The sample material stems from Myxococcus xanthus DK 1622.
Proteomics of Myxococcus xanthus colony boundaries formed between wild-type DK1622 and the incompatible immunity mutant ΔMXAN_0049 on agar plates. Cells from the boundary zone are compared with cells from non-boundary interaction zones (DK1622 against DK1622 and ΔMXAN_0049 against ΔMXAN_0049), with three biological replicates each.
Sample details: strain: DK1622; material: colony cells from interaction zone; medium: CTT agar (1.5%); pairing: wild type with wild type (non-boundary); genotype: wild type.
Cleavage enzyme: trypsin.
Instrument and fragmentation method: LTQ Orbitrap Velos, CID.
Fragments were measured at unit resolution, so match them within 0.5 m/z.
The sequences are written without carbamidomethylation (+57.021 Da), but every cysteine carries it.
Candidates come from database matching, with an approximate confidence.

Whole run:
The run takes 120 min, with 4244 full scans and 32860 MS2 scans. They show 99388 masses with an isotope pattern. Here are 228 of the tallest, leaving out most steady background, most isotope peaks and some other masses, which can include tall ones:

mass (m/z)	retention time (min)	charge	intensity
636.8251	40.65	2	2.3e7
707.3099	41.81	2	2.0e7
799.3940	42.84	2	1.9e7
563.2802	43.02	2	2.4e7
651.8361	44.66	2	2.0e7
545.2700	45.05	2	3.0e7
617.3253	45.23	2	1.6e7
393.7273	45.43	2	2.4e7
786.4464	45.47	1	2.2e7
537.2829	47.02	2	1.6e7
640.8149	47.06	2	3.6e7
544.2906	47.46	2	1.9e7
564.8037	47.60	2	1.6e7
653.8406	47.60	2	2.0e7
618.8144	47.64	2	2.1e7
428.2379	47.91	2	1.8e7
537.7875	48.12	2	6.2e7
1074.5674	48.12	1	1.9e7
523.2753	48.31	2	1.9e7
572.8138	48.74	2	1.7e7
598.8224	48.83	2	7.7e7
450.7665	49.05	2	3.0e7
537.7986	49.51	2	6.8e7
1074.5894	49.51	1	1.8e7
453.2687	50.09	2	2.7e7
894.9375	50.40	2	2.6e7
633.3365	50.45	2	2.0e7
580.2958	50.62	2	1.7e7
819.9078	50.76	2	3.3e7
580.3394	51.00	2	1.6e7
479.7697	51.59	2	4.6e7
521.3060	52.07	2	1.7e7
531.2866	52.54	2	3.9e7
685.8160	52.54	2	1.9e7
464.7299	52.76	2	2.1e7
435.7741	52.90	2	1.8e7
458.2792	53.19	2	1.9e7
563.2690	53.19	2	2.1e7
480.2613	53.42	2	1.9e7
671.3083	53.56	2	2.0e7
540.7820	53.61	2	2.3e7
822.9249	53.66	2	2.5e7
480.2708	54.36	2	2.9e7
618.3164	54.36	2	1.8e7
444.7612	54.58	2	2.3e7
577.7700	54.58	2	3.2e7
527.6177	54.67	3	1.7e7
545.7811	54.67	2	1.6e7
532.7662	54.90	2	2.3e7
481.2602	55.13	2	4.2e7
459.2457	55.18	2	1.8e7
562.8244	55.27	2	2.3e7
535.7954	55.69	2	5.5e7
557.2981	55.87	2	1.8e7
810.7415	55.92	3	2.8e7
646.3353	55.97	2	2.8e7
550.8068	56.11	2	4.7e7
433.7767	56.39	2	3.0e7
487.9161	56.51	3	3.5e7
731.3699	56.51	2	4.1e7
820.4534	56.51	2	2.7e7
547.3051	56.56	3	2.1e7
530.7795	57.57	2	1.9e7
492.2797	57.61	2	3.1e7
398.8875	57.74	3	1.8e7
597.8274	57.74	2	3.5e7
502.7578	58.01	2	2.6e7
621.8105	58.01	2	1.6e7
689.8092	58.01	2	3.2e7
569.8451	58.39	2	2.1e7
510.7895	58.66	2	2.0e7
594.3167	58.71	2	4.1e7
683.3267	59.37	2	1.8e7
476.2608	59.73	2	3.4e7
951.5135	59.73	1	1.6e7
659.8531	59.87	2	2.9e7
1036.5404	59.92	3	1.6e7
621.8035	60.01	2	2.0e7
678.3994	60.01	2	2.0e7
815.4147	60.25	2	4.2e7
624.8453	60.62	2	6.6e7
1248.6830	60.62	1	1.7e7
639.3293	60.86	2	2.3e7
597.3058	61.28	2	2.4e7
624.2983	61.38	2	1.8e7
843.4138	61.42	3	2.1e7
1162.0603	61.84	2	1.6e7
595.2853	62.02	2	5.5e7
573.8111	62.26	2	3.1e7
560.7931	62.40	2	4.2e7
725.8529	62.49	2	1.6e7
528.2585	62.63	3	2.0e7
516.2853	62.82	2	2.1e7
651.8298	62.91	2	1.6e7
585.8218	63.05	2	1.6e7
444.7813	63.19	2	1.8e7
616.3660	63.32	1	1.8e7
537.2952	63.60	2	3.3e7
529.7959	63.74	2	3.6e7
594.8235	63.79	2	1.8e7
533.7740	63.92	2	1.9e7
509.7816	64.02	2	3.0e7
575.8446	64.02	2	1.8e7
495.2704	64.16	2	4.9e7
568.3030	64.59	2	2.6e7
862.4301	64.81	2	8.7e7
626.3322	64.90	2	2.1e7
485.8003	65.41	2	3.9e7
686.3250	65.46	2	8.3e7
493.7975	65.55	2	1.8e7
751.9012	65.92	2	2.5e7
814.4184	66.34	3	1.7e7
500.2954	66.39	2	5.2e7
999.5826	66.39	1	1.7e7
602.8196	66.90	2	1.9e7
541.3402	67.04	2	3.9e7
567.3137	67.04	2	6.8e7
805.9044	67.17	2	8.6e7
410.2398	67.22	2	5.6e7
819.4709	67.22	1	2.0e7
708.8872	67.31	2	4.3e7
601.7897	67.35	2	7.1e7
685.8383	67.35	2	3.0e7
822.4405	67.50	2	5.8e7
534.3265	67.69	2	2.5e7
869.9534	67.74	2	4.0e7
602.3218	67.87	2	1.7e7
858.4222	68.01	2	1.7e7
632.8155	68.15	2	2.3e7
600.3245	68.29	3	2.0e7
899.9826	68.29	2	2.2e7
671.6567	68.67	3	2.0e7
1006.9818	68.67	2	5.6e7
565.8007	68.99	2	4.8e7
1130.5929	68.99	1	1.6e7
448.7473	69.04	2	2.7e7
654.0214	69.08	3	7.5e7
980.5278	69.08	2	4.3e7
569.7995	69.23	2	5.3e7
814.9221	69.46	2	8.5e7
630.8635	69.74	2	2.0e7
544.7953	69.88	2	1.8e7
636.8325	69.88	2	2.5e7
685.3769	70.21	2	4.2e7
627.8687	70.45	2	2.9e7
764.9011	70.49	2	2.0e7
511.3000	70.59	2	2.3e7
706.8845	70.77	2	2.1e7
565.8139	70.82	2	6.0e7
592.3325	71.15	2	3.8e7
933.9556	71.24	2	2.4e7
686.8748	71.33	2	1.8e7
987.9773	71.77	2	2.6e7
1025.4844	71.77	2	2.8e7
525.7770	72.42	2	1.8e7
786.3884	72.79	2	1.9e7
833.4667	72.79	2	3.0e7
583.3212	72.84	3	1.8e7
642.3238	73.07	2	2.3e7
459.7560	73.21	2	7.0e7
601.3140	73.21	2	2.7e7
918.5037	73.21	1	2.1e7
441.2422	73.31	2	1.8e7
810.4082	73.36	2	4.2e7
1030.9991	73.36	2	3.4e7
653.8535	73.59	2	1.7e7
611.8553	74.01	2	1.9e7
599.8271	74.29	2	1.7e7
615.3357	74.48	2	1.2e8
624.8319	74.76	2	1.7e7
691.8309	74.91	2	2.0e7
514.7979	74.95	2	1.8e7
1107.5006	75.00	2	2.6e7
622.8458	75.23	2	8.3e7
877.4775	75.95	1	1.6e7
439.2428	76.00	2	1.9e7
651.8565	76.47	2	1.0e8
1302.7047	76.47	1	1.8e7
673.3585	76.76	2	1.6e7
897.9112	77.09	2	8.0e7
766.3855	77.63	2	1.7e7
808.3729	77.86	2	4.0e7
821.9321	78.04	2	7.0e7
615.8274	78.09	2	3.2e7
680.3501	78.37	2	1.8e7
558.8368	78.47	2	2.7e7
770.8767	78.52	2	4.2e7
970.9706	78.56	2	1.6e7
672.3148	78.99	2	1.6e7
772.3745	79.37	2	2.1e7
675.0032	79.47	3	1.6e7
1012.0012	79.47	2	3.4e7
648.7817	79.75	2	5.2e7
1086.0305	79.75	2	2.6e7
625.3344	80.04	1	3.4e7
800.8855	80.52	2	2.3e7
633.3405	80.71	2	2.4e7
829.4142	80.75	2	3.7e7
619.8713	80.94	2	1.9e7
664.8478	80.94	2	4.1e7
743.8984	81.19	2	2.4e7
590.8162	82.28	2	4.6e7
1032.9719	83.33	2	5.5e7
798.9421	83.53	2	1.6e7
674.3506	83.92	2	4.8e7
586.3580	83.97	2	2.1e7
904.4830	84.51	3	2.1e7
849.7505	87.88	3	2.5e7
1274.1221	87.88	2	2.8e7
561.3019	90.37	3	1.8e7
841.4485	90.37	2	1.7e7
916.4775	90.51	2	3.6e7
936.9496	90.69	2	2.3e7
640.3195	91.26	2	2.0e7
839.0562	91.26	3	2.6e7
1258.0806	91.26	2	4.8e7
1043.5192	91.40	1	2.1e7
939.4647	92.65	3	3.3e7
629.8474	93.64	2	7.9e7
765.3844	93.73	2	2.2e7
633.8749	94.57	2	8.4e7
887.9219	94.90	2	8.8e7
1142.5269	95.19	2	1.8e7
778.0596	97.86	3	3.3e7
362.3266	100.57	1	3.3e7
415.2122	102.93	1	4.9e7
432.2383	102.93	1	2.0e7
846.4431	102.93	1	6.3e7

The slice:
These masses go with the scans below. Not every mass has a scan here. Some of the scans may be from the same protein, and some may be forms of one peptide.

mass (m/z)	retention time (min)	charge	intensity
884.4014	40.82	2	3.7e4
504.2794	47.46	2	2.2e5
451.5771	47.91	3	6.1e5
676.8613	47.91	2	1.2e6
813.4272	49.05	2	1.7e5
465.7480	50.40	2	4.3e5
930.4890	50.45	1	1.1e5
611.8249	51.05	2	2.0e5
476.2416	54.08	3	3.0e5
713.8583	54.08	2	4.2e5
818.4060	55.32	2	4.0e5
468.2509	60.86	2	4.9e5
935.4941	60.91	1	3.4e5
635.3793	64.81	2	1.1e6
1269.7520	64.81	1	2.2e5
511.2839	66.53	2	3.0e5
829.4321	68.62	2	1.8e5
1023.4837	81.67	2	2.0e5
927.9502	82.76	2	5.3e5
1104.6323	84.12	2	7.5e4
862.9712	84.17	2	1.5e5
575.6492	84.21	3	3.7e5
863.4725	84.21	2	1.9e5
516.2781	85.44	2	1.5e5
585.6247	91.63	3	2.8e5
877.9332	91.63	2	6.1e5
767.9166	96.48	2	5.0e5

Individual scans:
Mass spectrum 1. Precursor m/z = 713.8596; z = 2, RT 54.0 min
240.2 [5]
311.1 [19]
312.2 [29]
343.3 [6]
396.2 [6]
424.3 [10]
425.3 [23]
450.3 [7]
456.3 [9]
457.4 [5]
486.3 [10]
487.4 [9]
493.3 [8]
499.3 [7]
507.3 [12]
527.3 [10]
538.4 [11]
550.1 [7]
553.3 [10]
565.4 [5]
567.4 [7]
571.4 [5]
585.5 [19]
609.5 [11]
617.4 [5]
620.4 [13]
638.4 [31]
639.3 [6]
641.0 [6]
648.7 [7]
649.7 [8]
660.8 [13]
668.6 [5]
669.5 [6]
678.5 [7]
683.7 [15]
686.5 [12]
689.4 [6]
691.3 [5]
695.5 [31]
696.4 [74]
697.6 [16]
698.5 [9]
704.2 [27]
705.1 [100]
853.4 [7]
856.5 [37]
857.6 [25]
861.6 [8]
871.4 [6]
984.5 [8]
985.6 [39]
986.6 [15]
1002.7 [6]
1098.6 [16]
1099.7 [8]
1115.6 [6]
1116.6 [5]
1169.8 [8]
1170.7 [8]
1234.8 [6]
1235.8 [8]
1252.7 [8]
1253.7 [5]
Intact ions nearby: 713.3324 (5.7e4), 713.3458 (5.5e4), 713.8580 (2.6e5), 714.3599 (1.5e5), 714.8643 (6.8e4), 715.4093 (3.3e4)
Assigned peaks:
- 425.3: y3
- 538.4: y4
- 609.5: y5
- 696.4: y6
- 856.5: y7
- 985.6: y8
- 493.3: y8^2+
- 1098.6: y9
- 550.1: y9^2+
- 1169.8: y10
- 585.5: y10^2+
- 571.4: b5
- 1115.6: b10
- 1252.7: b11
- 678.5: y6-H2O
- 240.2: b2-H2O
- 311.1: b3-H2O
- 424.3: b4-H2O
- 553.3: b5-H2O
- 871.4: b8-H2O
- 984.5: b9-H2O
- 312.2: y2 or b3-NH3
- 705.1: parent-H2O^2+
- 697.6: y6 M+1
- 857.6: y7 M+1
- 986.6: y8 M+1
- 1099.7: y9 M+1
- 1253.7: b11 M+1
Suggested sequence: EQALECSALIHR
Est. probability: 0.99
Also possible: n/a
From: Uncharacterized protein (MXAN_2036, Q1DAQ8)

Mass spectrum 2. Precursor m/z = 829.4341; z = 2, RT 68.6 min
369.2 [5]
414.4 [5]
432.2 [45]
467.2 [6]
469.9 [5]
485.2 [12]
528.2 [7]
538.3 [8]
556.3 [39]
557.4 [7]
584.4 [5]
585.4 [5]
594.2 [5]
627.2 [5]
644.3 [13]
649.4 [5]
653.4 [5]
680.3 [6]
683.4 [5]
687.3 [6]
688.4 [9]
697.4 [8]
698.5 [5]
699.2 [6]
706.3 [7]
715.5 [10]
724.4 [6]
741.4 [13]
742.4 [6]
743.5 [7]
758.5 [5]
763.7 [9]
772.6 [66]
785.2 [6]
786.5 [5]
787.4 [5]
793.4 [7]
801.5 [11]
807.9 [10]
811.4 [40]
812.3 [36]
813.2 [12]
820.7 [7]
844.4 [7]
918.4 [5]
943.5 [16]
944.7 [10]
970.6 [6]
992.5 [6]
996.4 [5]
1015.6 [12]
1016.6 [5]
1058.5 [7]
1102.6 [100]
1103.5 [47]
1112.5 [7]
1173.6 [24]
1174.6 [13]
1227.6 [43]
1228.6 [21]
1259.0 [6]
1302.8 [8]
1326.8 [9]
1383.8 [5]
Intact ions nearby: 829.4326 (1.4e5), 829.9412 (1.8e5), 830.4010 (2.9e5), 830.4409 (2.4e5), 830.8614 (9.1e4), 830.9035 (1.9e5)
Assigned peaks:
- 688.4: y6
- 801.5: y7
- 1102.6: y10
- 1173.6: y11
- 1302.8: y12
- 758.5: y15^2+
- 485.2: b6
- 556.3: b7
- 653.4: b8
- 970.6: b11
- 1227.6: b13
- 1326.8: b14
- 1383.8: b15
- 414.4: y4-NH3
- 467.2: b6-H2O
- 538.3: b7-H2O
- 528.2: a7
- 557.4: b7 M+1
- 1103.5: y10 M+1
- 1174.6: y11 M+1
- 1228.6: b13 M+1
Suggested sequence: AAAAAEAPGFLEQVGQK
Est. probability: 0.99
Also possible: n/a
From: arsenite-transporting ATPase (MXAN_4041, Q1D553)

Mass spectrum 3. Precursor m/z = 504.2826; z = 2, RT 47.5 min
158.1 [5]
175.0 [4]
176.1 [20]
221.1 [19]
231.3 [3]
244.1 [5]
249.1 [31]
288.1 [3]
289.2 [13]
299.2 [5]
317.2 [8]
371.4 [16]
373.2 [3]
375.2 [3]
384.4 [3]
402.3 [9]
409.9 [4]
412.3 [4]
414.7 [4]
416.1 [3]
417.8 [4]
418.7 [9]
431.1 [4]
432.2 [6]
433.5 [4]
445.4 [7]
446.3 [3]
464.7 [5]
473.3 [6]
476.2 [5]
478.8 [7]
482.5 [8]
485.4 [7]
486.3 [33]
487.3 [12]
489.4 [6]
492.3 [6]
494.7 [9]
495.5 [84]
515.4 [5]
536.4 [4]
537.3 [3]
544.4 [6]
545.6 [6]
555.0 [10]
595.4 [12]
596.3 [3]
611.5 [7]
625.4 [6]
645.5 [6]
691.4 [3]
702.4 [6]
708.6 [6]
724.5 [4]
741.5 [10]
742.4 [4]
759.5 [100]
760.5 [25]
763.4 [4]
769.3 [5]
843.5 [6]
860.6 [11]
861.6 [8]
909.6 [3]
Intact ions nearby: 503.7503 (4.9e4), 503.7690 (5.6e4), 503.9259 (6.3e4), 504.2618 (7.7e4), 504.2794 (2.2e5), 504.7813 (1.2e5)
Assigned peaks:
- 317.2: y3
- 445.4: y4
- 544.4: y5
- 645.5: y6
- 702.4: y7
- 759.5: y8
- 860.6: y9
- 249.1: b2
- 691.4: b7
- 741.5: y8-H2O
- 371.4: y8-H2O^2+
- 288.1: b3-H2O
- 289.2: b3-NH3
- 221.1: a2
- 495.5: parent-H2O^2+
- 760.5: y8 M+1
Suggested sequence: FTGGTVQGLK
Est. probability: 0.99
Also possible: n/a
From: Peptidase, M16 (Pitrilysin) family (MXAN_2091, Q1DAK3)

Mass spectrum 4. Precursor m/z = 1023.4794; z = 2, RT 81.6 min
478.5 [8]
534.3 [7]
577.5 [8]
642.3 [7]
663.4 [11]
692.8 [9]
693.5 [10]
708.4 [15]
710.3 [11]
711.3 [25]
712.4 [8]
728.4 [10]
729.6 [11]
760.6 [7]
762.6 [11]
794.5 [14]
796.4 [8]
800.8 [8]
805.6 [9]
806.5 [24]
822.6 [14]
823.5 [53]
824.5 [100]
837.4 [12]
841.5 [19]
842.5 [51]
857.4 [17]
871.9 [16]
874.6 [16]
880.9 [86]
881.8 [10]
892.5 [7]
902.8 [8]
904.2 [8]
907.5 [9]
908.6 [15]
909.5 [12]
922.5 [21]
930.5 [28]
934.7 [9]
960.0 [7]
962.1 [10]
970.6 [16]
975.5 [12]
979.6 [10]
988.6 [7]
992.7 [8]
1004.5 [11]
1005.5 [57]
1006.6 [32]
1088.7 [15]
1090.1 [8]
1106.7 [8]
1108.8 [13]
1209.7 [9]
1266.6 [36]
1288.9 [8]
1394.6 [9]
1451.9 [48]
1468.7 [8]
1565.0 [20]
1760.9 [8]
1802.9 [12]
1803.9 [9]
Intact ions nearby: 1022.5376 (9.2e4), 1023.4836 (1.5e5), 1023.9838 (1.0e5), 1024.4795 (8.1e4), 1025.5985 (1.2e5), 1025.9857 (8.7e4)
Assigned peaks:
- 534.3: y4
- 663.4: y5
- 794.5: y6
- 922.5: y7
- 1108.8: y8
- 1209.7: y9
- 1266.6: y10
- 1394.6: y11
- 1451.9: y12
- 1565.0: y13
- 1760.9: y15
- 880.9: y15^2+
- 577.5: b6-H2O
- 762.6: b8-H2O
- 1106.7: b11-H2O
Suggested sequence: VSVPVLGQGTWQMEEDDR
Est. probability: 0.99
Also possible: n/a
From: Oxidoreductase, aldo/keto reductase family (MXAN_1098, Q1DDB5)

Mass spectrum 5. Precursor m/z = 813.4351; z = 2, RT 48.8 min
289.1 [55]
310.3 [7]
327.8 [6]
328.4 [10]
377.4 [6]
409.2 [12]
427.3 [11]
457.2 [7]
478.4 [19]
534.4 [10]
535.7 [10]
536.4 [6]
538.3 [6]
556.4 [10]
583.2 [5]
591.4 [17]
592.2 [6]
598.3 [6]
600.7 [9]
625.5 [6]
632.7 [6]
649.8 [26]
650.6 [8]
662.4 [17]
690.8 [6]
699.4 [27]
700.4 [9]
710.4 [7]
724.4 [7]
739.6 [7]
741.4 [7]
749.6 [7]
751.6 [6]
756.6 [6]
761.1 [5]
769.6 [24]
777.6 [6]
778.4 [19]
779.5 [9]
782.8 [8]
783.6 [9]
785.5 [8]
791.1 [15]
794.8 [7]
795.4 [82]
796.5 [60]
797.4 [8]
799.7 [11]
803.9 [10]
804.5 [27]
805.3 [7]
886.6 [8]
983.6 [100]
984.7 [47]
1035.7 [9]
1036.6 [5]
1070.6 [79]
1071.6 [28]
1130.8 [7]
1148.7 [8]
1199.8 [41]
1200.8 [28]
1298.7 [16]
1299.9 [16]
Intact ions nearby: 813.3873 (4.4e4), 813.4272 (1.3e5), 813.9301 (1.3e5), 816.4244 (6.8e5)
Assigned peaks:
- 377.4: y3
- 478.4: y4
- 591.4: y5
- 662.4: y6
- 886.6: y8
- 983.6: y9
- 1070.6: y10
- 1199.8: y11
- 600.7: y11^2+
- 1298.7: y12
- 649.8: y12^2+
- 699.4: y13^2+
- 328.4: b3
- 427.3: b4
- 556.4: b5
- 1035.7: b10
- 1148.7: b11
- 310.3: b3-H2O
- 409.2: b4-H2O
- 538.3: b5-H2O
- 804.5: parent-H2O^2+
- 592.2: y5 M+1
- 984.7: y9 M+1
- 1036.6: b10 M+1
- 1071.6: y10 M+1
- 1200.8: y11 M+1
- 1299.9: y12 M+1
Suggested sequence: EVVVESPSHAITTTR
Est. probability: 0.90
Also possible: n/a
From: von Willebrand factor type A domain protein (MXAN_0776, Q1DE81)

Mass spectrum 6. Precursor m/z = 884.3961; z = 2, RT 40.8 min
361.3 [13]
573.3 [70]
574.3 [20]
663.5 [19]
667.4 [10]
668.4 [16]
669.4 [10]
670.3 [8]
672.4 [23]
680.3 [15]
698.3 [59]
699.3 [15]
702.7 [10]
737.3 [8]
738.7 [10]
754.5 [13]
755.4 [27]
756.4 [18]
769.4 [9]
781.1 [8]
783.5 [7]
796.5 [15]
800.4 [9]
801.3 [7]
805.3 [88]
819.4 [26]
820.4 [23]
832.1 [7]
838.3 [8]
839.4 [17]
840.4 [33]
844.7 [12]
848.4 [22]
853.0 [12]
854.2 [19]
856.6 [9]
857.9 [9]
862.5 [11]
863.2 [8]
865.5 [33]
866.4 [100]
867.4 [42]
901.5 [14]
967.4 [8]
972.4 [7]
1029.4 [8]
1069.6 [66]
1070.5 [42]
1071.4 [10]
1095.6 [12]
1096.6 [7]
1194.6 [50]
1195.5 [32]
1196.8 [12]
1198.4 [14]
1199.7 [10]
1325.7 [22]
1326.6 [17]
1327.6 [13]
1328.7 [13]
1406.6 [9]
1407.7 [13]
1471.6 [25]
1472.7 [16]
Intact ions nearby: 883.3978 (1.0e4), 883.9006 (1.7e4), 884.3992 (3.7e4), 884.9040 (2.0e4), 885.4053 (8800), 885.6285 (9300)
Assigned peaks:
- 361.3: y3
- 573.3: y5
- 672.4: y6
- 1070.5: y10
- 1328.7: y12
- 1472.7: y14
- 737.3: y14^2+
- 805.3: y15^2+
- 698.3: b7
- 967.4: b10
- 1407.7: b14
- 783.5: y7-H2O
- 680.3: b7-H2O
- 574.3: y5 M+1
- 699.3: b7 M+1
- 1071.4: y10 M+1
Suggested sequence: TGHGSEEPTAQ[+0.9840]VPDADR
Est. probability: 0.50
Also possible: TGHGSEEPTAQVPDADR as its M+1 isotope (0.40)
From: von Willebrand factor type A domain protein (MXAN_0776, Q1DE81)

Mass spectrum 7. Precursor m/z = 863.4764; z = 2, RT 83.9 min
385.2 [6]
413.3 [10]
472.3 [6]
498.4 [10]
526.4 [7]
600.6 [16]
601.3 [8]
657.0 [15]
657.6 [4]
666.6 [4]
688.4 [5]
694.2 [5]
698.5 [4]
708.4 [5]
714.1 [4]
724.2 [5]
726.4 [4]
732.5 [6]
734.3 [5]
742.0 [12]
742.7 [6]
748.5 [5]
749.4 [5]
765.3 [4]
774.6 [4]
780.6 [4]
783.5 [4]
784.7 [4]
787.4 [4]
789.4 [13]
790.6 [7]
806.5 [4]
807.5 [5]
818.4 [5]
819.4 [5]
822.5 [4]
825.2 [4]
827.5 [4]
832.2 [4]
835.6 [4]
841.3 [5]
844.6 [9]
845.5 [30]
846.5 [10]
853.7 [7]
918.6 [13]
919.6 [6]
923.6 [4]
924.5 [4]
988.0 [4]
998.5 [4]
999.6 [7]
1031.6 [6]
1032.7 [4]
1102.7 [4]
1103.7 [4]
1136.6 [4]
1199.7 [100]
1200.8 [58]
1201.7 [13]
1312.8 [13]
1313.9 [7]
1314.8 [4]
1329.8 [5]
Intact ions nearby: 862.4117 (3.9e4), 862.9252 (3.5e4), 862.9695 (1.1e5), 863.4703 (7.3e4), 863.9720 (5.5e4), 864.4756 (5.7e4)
Assigned peaks:
- 601.3: y5
- 688.4: y6
- 789.4: y7
- 1031.6: y9
- 1102.7: y10
- 1199.7: y11
- 600.6: y11^2+
- 1312.8: y12
- 657.0: y12^2+
- 742.0: y14^2+
- 806.5: y15^2+
- 413.3: b4
- 526.4: b5
- 807.5: b8
- 385.2: a4
- 498.4: a5
- 918.6: y8 or b9-H2O
- 790.6: y7 M+1
- 1032.7: y9 M+1
- 1200.8: y11 M+1
- 1313.9: y12 M+1
Suggested sequence: LEGILPALETSHAFAR as its M+1 isotope
Est. probability: 0.99
Also possible: n/a
From: Tryptophan synthase beta chain (trpB, Q1CZH3)

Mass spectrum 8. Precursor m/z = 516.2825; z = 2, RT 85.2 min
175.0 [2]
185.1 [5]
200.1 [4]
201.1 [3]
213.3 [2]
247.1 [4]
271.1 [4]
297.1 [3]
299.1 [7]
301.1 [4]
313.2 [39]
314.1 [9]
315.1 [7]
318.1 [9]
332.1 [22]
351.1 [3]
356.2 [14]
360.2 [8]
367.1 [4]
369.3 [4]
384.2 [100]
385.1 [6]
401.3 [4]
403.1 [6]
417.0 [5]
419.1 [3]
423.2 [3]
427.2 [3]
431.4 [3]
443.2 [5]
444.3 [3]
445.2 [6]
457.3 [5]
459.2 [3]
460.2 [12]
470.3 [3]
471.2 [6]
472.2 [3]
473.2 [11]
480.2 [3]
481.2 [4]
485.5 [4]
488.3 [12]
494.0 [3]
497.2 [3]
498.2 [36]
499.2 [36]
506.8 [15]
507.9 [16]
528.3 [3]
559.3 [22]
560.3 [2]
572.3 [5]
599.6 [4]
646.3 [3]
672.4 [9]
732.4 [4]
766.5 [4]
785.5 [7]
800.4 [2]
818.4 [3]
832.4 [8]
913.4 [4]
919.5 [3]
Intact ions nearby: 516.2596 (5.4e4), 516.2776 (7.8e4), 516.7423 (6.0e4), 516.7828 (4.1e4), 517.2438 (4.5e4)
Assigned peaks:
- 175.0: y1
- 460.2: y4
- 559.3: y5
- 672.4: y6
- 785.5: y7
- 247.1: b2
- 360.2: b3
- 473.2: b4
- 572.3: b5
- 800.4: b7
- 443.2: y4-NH3
- 384.2: y7-H2O^2+
- 332.1: a3
- 560.3: y5 M+1
Suggested sequence: MDLLVDLGR
Est. probability: 0.99
Also possible: n/a
From: von Willebrand factor type A domain protein (MXAN_0776, Q1DE81)

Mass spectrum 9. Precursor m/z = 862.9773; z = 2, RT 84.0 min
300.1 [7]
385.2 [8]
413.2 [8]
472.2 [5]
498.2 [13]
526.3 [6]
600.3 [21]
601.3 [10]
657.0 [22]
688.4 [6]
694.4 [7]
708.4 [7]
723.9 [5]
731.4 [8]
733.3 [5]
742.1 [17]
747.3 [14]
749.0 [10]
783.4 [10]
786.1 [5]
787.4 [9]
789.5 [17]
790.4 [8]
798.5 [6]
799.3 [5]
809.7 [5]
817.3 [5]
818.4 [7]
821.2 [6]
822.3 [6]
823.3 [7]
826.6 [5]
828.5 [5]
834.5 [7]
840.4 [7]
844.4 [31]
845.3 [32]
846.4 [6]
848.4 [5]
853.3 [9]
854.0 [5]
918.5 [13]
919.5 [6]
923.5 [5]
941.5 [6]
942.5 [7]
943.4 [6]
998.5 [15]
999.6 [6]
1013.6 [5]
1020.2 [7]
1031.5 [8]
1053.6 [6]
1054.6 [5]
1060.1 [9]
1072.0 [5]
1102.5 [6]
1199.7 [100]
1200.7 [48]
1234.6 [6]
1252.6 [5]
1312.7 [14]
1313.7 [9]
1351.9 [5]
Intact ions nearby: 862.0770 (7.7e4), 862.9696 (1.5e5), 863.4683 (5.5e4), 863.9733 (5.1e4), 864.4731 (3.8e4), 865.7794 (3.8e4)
Assigned peaks:
- 688.4: y6
- 918.5: y8
- 1031.5: y9
- 1199.7: y11
- 600.3: y11^2+
- 1312.7: y12
- 657.0: y12^2+
- 742.1: y14^2+
- 300.1: b3
- 413.2: b4
- 526.3: b5
- 694.4: b7
- 1013.6: y9-H2O
- 731.4: b14-H2O^2+
- 385.2: a4
- 498.2: a5
- 789.5: y7 or b8-H2O
- 854.0: parent-H2O^2+
- 919.5: y8 M+1
- 1200.7: y11 M+1
- 1313.7: y12 M+1
Suggested sequence: LEGILPALETSHAFAR
Est. probability: 0.90
Also possible: n/a
From: Tryptophan synthase beta chain (trpB, Q1CZH3)

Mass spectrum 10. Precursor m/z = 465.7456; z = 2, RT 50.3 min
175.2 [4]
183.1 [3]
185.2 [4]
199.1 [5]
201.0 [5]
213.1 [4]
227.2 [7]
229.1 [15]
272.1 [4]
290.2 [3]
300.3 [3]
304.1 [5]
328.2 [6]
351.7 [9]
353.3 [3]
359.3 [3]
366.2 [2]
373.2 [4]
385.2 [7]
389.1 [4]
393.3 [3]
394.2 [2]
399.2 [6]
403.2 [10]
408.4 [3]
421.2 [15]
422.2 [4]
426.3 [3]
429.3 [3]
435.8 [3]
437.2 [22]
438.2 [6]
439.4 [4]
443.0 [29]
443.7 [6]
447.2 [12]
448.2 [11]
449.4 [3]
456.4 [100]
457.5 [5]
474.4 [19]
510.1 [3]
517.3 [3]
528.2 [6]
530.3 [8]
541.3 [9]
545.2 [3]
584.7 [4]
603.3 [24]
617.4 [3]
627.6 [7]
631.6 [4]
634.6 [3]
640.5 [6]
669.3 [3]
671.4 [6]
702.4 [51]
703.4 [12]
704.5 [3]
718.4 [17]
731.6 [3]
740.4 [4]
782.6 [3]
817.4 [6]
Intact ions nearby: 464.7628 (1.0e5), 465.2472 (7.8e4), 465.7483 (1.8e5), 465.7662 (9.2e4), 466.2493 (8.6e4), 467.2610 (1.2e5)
Assigned peaks:
- 175.2: y1
- 304.1: y2
- 403.2: y3
- 474.4: y4
- 603.3: y5
- 702.4: y6
- 351.7: y6^2+
- 817.4: y7
- 229.1: b2
- 328.2: b3
- 528.2: b5
- 385.2: y3-H2O
- 201.0: a2
- 429.3: a4
- 456.4: parent-H2O^2+
- 703.4: y6 M+1
Suggested sequence: LDVEAVER
Est. probability: 0.99
Also possible: n/a
From: Flagellar biosynthesis protein FliO (MXAN_2446, Q1D9K7)

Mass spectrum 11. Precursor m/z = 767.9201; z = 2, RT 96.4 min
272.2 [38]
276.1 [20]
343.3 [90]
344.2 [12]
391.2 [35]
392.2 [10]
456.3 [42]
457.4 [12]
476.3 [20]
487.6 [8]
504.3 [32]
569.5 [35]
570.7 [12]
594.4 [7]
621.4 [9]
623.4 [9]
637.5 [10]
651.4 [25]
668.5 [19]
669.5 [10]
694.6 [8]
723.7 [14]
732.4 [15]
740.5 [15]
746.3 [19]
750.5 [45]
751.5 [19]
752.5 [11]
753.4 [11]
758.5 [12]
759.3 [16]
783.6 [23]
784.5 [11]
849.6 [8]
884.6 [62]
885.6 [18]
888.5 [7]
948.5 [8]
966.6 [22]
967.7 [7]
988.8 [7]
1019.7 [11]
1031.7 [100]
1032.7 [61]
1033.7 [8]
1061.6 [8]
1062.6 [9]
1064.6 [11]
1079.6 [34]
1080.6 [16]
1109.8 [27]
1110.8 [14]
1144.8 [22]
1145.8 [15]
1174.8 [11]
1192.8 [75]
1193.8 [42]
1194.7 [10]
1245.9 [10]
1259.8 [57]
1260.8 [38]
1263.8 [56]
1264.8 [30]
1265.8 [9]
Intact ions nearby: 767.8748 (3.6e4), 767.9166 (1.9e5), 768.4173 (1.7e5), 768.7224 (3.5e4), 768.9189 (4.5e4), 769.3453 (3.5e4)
Assigned peaks:
- 272.2: y2
- 343.3: y3
- 456.3: y4
- 569.5: y5
- 668.5: y6
- 783.6: y7
- 884.6: y8
- 1031.7: y9
- 1144.8: y10
- 1259.8: y11
- 694.6: y12^2+
- 276.1: b2
- 391.2: b3
- 504.3: b4
- 651.4: b5
- 966.6: b8
- 1079.6: b9
- 1192.8: b10
- 1263.8: b11
- 948.5: b8-H2O
- 1061.6: b9-H2O
- 1062.6: b9-NH3
- 1174.8: b10-H2O
- 476.3: a4
- 623.4: a5
- 392.2: b3 M+1
- 457.4: y4 M+1
- 669.5: y6 M+1
- 784.5: y7 M+1
- 885.6: y8 M+1
- 967.7: b8 M+1
- 1032.7: y9 M+1
- 1080.6: b9 M+1
- 1145.8: y10 M+1
- 1193.8: b10 M+1
- 1260.8: y11 M+1
- 1264.8: b11 M+1
Suggested sequence: FQDIFTDVLLAPR
Est. probability: 0.99
Also possible: n/a
From: Peptidase, M16 (Pitrilysin) family (MXAN_2091, Q1DAK3)

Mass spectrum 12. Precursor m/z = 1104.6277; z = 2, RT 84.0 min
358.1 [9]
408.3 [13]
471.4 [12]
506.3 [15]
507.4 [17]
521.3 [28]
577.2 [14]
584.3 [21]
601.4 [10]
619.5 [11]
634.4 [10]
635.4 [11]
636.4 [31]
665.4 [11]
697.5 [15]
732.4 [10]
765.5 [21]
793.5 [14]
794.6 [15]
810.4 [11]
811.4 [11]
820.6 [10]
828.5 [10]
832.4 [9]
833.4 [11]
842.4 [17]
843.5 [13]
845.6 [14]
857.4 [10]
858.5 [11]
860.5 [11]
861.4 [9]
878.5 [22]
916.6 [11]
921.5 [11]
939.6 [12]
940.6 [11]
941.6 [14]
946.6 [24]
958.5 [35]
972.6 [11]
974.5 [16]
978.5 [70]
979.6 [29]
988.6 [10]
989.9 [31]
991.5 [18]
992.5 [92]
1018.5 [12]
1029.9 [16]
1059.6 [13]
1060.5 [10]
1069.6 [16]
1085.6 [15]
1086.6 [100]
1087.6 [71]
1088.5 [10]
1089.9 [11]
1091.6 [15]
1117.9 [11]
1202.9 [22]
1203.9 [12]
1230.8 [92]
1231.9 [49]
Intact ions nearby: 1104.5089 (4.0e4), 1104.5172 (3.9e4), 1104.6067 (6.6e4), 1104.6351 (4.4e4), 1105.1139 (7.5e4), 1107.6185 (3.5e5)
Assigned peaks:
- 810.4: y6
- 978.5: y8
- 1091.6: y9
- 577.2: b5
- 1018.5: b9
- 1117.9: b10
- 1230.8: b11
- 665.4: y5-NH3
- 793.5: y6-NH3
- 979.6: y8 M+1
- 1231.9: b11 M+1
Suggested sequence: LPLRPEAIQVIPAQQFMEK
Est. probability: 0.90
Also possible: n/a
From: Peptidase, M16 (Pitrilysin) family (MXAN_2091, Q1DAK3)

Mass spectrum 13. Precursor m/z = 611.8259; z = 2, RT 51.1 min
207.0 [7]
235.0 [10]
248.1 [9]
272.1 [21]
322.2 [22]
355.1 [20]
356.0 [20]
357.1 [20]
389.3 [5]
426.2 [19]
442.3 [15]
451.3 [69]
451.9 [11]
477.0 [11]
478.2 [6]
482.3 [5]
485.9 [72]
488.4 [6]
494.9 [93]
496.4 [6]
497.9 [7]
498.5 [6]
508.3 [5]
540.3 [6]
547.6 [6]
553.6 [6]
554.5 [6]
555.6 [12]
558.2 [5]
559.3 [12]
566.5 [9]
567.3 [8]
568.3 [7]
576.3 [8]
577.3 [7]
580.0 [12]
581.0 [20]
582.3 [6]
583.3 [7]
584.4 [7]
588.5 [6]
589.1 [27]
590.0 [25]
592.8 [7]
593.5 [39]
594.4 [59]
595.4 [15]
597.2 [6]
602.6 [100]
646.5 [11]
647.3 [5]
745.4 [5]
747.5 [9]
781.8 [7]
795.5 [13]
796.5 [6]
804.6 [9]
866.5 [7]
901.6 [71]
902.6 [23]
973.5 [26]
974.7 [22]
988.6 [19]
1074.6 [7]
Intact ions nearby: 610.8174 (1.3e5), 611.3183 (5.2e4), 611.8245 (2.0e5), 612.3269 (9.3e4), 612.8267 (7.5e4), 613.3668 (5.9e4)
Assigned peaks:
- 389.3: y3
- 488.4: y4
- 646.5: y6
- 747.5: y7
- 804.6: y8
- 901.6: y9
- 451.3: y9^2+
- 988.6: y10
- 494.9: y10^2+
- 235.0: b2
- 322.2: b3
- 485.9: y10-H2O^2+
- 559.3: b6-H2O
- 207.0: a2
- 602.6: parent-H2O^2+
- 647.3: y6 M+1
- 902.6: y9 M+1
Suggested sequence: YASPGTGTVTLR
Est. probability: 0.99
Also possible: n/a
From: von Willebrand factor type A domain protein (MXAN_0776, Q1DE81)

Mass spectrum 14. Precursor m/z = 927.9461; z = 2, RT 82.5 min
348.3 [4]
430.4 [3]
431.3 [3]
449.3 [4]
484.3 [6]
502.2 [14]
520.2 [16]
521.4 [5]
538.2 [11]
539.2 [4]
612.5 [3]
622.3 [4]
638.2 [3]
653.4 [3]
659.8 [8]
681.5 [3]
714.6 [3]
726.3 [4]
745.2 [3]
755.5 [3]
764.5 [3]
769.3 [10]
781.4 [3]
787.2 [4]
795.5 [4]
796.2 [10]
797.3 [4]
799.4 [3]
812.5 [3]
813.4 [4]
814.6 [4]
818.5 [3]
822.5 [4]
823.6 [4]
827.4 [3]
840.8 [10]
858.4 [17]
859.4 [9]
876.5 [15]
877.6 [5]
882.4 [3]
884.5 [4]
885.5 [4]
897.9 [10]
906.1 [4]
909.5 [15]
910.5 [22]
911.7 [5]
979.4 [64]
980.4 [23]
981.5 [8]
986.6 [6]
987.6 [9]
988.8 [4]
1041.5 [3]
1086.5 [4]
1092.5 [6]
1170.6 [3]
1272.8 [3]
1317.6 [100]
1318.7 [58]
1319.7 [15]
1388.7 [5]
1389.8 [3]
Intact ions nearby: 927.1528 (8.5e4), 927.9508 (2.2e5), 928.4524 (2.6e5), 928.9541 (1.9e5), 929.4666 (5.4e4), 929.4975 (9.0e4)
Assigned peaks:
- 622.3: y5
- 769.3: y6
- 882.4: y7
- 979.4: y8
- 1092.5: y9
- 1317.6: y11
- 1388.7: y12
- 796.2: y14^2+
- 538.2: b5
- 876.5: b8
- 1086.5: b10
- 348.3: b3-H2O
- 449.3: b4-H2O
- 520.2: b5-H2O
- 858.4: b8-H2O
- 521.4: b5-H2O M+1
- 539.2: b5 M+1
- 980.4: y8 M+1
- 1318.7: y11 M+1
- 1389.8: y12 M+1
Suggested sequence: TYTTAPQIPIFNDDMK
Est. probability: 0.99
Also possible: n/a
From: Uncharacterized protein (MXAN_2036, Q1DAQ8)

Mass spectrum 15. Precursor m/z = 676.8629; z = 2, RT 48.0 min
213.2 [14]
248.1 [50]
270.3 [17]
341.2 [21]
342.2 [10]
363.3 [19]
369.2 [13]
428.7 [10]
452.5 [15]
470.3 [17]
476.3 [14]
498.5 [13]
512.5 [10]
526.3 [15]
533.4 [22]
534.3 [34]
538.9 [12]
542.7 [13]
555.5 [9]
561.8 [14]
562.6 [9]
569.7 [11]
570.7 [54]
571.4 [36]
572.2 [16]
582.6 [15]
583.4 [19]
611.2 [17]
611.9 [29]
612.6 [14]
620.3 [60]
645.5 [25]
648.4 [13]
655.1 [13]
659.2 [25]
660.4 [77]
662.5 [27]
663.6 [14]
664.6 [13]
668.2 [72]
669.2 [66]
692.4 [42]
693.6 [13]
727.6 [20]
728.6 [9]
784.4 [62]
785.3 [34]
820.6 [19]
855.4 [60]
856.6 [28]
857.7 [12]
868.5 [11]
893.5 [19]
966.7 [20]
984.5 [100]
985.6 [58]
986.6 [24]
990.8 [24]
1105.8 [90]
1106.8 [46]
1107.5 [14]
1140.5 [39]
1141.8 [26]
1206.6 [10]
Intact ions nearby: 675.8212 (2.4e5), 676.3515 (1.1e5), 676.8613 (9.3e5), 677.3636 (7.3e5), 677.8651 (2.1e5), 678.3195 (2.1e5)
Assigned peaks:
- 248.1: y2
- 363.3: y3
- 476.3: y4
- 784.4: y8
- 855.4: y9
- 984.5: y10
- 1140.5: y12
- 570.7: y12^2+
- 620.3: y13^2+
- 213.2: b2
- 270.3: b3
- 369.2: b4
- 1206.6: b13
- 341.2: a4
- 470.3: a5
- 533.4: y5 or y11-H2O^2+
- 668.2: parent-H2O^2+
- 785.3: y8 M+1
- 856.6: y9 M+1
- 985.6: y10 M+1
Suggested sequence: LVGVEAGGHGLDTK
Est. probability: 0.99
Also possible: n/a
From: Tryptophan synthase beta chain (trpB, Q1CZH3)

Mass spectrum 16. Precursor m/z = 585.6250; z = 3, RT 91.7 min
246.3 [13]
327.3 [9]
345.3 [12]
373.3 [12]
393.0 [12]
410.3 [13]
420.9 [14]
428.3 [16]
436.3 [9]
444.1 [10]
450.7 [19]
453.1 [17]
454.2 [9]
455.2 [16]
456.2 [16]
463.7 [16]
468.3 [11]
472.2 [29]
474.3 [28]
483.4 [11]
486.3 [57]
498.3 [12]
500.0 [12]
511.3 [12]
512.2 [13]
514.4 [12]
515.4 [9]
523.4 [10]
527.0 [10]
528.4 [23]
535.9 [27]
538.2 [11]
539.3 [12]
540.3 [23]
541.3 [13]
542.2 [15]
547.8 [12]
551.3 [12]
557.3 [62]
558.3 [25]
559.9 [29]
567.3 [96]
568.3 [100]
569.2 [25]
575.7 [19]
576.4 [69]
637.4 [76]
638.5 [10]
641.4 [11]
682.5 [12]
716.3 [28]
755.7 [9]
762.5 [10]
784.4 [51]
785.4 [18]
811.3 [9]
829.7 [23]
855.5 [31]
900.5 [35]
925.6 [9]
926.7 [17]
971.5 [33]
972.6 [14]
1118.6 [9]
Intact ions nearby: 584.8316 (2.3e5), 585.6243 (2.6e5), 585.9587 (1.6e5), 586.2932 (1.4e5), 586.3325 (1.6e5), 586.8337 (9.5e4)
Assigned peaks:
- 345.3: y3
- 474.3: y4
- 637.4: y5
- 784.4: y6
- 393.0: y6^2+
- 855.5: y7
- 428.3: y7^2+
- 716.3: b7
- 900.5: b9
- 450.7: b9^2+
- 971.5: b10
- 486.3: b10^2+
- 1118.6: b11
- 559.9: b11^2+
- 641.4: b12^2+
- 327.3: y3-H2O
- 498.3: b5-H2O
- 373.3: a4
- 638.5: y5 M+1
- 785.4: y6 M+1
- 972.6: b10 M+1
Suggested sequence: IATDDEALAAFYEVAR
Est. probability: 0.99
Also possible: n/a
From: Tryptophan synthase beta chain (trpB, Q1CZH3)

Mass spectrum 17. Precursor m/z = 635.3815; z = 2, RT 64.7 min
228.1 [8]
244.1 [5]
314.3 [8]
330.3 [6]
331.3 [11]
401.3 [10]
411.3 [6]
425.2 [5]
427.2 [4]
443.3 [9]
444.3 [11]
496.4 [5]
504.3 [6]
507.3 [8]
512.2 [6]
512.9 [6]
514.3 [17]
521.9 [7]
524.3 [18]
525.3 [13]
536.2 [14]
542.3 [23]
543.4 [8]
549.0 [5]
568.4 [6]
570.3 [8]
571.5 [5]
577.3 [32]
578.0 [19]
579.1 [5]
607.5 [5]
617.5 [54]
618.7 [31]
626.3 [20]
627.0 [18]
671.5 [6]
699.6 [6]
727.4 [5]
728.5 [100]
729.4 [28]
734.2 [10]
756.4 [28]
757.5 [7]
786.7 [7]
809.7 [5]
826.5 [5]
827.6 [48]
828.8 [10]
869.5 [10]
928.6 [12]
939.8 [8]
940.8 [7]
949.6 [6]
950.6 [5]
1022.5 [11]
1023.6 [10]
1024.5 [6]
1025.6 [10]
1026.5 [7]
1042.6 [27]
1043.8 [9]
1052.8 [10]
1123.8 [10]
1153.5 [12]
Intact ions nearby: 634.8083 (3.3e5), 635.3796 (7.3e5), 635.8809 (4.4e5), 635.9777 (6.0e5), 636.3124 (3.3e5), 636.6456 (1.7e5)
Assigned peaks:
- 331.3: y3
- 444.3: y4
- 543.4: y5
- 671.5: y6
- 728.5: y7
- 827.6: y8
- 928.6: y9
- 1042.6: y10
- 521.9: y10^2+
- 228.1: b2
- 443.3: b4
- 542.3: b5
- 727.4: b7
- 826.5: b8
- 1052.8: b10
- 1123.8: b11
- 427.2: y4-NH3
- 1025.6: y10-NH3
- 512.9: y10-H2O^2+
- 425.2: b4-H2O
- 524.3: b5-H2O
- 514.3: a5
- 626.3: parent-H2O^2+
- 729.4: y7 M+1
- 1026.5: y10-NH3 M+1
- 1043.8: y10 M+1
Suggested sequence: INNTVGQVLLAK
Est. probability: 0.99
Also possible: n/a
From: Tryptophan synthase beta chain (trpB, Q1CZH3)

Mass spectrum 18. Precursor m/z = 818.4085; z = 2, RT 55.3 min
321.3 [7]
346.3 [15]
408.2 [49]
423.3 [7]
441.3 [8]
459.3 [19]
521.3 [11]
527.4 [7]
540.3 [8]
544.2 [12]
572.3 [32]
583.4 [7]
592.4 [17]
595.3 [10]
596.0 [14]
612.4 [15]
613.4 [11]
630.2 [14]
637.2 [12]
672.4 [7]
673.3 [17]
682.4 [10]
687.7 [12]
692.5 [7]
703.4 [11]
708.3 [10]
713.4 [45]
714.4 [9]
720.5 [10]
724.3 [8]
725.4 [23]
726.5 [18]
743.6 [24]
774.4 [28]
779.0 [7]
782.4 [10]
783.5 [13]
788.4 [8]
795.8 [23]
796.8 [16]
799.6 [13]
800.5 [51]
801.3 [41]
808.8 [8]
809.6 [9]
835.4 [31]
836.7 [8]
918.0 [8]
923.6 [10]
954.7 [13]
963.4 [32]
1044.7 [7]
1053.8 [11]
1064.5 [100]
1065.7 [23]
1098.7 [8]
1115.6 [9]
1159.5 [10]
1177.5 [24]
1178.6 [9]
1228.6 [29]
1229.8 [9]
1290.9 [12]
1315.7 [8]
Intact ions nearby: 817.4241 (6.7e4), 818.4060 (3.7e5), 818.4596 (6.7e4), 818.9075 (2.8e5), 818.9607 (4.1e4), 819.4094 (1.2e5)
Assigned peaks:
- 321.3: y3
- 408.2: y4
- 521.3: y5
- 592.4: y6
- 720.5: y7
- 835.4: y8
- 963.4: y9
- 1064.5: y10
- 1177.5: y11
- 459.3: b4
- 572.3: b5
- 673.3: b6
- 1115.6: b10
- 1228.6: b11
- 1315.7: b12
- 441.3: b4-H2O
- 1098.7: b10-NH3
- 544.2: a5
- 809.6: parent-H2O^2+
- 1065.7: y10 M+1
- 1178.6: y11 M+1
Suggested sequence: SEELLTQDQAISSSK
Est. probability: 0.99
Also possible: n/a
From: Peptidase, M16 (Pitrilysin) family (MXAN_2091, Q1DAK3)

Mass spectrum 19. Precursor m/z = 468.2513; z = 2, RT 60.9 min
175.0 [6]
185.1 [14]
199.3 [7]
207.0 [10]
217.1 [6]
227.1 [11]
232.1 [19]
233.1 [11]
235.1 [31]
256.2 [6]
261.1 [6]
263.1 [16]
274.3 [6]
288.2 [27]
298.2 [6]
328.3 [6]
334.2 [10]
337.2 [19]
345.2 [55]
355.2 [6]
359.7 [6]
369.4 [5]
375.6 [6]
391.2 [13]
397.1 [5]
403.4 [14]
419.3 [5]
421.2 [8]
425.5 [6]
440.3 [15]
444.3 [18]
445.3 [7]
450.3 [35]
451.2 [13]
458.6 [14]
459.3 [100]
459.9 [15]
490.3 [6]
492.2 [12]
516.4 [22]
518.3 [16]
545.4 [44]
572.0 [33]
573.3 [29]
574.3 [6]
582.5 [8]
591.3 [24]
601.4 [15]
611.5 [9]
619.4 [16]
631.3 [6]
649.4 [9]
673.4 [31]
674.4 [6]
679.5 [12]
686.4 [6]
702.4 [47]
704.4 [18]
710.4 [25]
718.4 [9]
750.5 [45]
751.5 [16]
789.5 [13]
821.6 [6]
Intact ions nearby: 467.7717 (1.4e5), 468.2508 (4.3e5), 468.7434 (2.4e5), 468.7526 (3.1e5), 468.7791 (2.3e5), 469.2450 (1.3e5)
Assigned peaks:
- 175.0: y1
- 232.1: y2
- 345.2: y3
- 444.3: y4
- 545.4: y5
- 673.4: y6
- 337.2: y6^2+
- 263.1: b2
- 391.2: b3
- 492.2: b4
- 591.3: b5
- 704.4: b6
- 686.4: b6-H2O
- 235.1: a2
- 459.3: parent-H2O^2+
- 445.3: y4 M+1
- 674.4: y6 M+1
Suggested sequence: DFQTVIGR
Est. probability: 0.99
Also possible: n/a
From: Tryptophan synthase beta chain (trpB, Q1CZH3)

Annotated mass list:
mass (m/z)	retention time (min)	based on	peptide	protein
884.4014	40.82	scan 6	TGHGSEEPTAQ[+0.9840]VPDADR (modification uncertain)	von Willebrand factor type A domain protein (Q1DE81)
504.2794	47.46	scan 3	FTGGTVQGLK	Peptidase, M16 (Pitrilysin) family (Q1DAK3)
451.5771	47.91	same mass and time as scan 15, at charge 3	LVGVEAGGHGLDTK	trpB
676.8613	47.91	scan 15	LVGVEAGGHGLDTK	trpB
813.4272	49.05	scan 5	EVVVESPSHAITTTR	von Willebrand factor type A domain protein (Q1DE81)
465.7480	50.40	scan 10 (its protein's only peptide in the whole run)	LDVEAVER	Flagellar biosynthesis protein FliO (Q1D9K7) (rests on one peptide)
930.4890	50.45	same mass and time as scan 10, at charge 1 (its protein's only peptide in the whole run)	LDVEAVER	Flagellar biosynthesis protein FliO (Q1D9K7) (rests on one peptide)
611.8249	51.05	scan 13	YASPGTGTVTLR	von Willebrand factor type A domain protein (Q1DE81)
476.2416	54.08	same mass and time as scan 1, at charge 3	EQALECSALIHR	Uncharacterized protein (Q1DAQ8)
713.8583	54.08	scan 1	EQALECSALIHR	Uncharacterized protein (Q1DAQ8)
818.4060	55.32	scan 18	SEELLTQDQAISSSK	Peptidase, M16 (Pitrilysin) family (Q1DAK3)
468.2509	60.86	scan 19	DFQTVIGR	trpB
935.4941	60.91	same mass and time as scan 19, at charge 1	DFQTVIGR	trpB
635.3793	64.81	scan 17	INNTVGQVLLAK	trpB
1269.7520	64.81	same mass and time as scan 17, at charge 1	INNTVGQVLLAK	trpB
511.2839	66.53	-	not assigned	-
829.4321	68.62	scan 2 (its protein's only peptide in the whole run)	AAAAAEAPGFLEQVGQK	arsenite-transporting ATPase (Q1D553) (rests on one peptide)
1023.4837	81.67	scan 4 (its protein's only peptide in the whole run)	VSVPVLGQGTWQMEEDDR	Oxidoreductase, aldo/keto reductase family (Q1DDB5) (rests on one peptide)
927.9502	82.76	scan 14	TYTTAPQIPIFNDDMK	Uncharacterized protein (Q1DAQ8)
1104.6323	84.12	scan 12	LPLRPEAIQVIPAQQFMEK	Peptidase, M16 (Pitrilysin) family (Q1DAK3)
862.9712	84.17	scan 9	LEGILPALETSHAFAR	trpB
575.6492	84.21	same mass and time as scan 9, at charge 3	LEGILPALETSHAFAR	trpB
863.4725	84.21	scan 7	LEGILPALETSHAFAR as its M+1 isotope	trpB
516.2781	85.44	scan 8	MDLLVDLGR	von Willebrand factor type A domain protein (Q1DE81)
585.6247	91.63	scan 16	IATDDEALAAFYEVAR	trpB
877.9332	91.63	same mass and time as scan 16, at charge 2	IATDDEALAAFYEVAR	trpB
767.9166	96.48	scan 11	FQDIFTDVLLAPR	Peptidase, M16 (Pitrilysin) family (Q1DAK3)

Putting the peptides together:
- Scans 1 and 14: 2 peptides of Uncharacterized protein (MXAN_2036, Q1DAQ8). These scans cover residues 48-59 and 101-116 of its 140 residues.
- Scans 3, 11, 12 and 18: 4 peptides of Peptidase, M16 (Pitrilysin) family (MXAN_2091, Q1DAK3). These scans cover residues 154-166, 213-222 and 505-538 of its 538 residues.
- Scans 5, 6, 8 and 13: 4 peptides of von Willebrand factor type A domain protein (MXAN_0776, Q1DE81). These scans cover residues 161-177, 191-214 and 489-500 of its 860 residues.
- Scans 7, 9, 15, 16, 17 and 19: 5 peptides of Tryptophan synthase beta chain (trpB, Q1CZH3). These scans cover residues 90-101, 205-212, 254-267 and 328-359 of its 401 residues.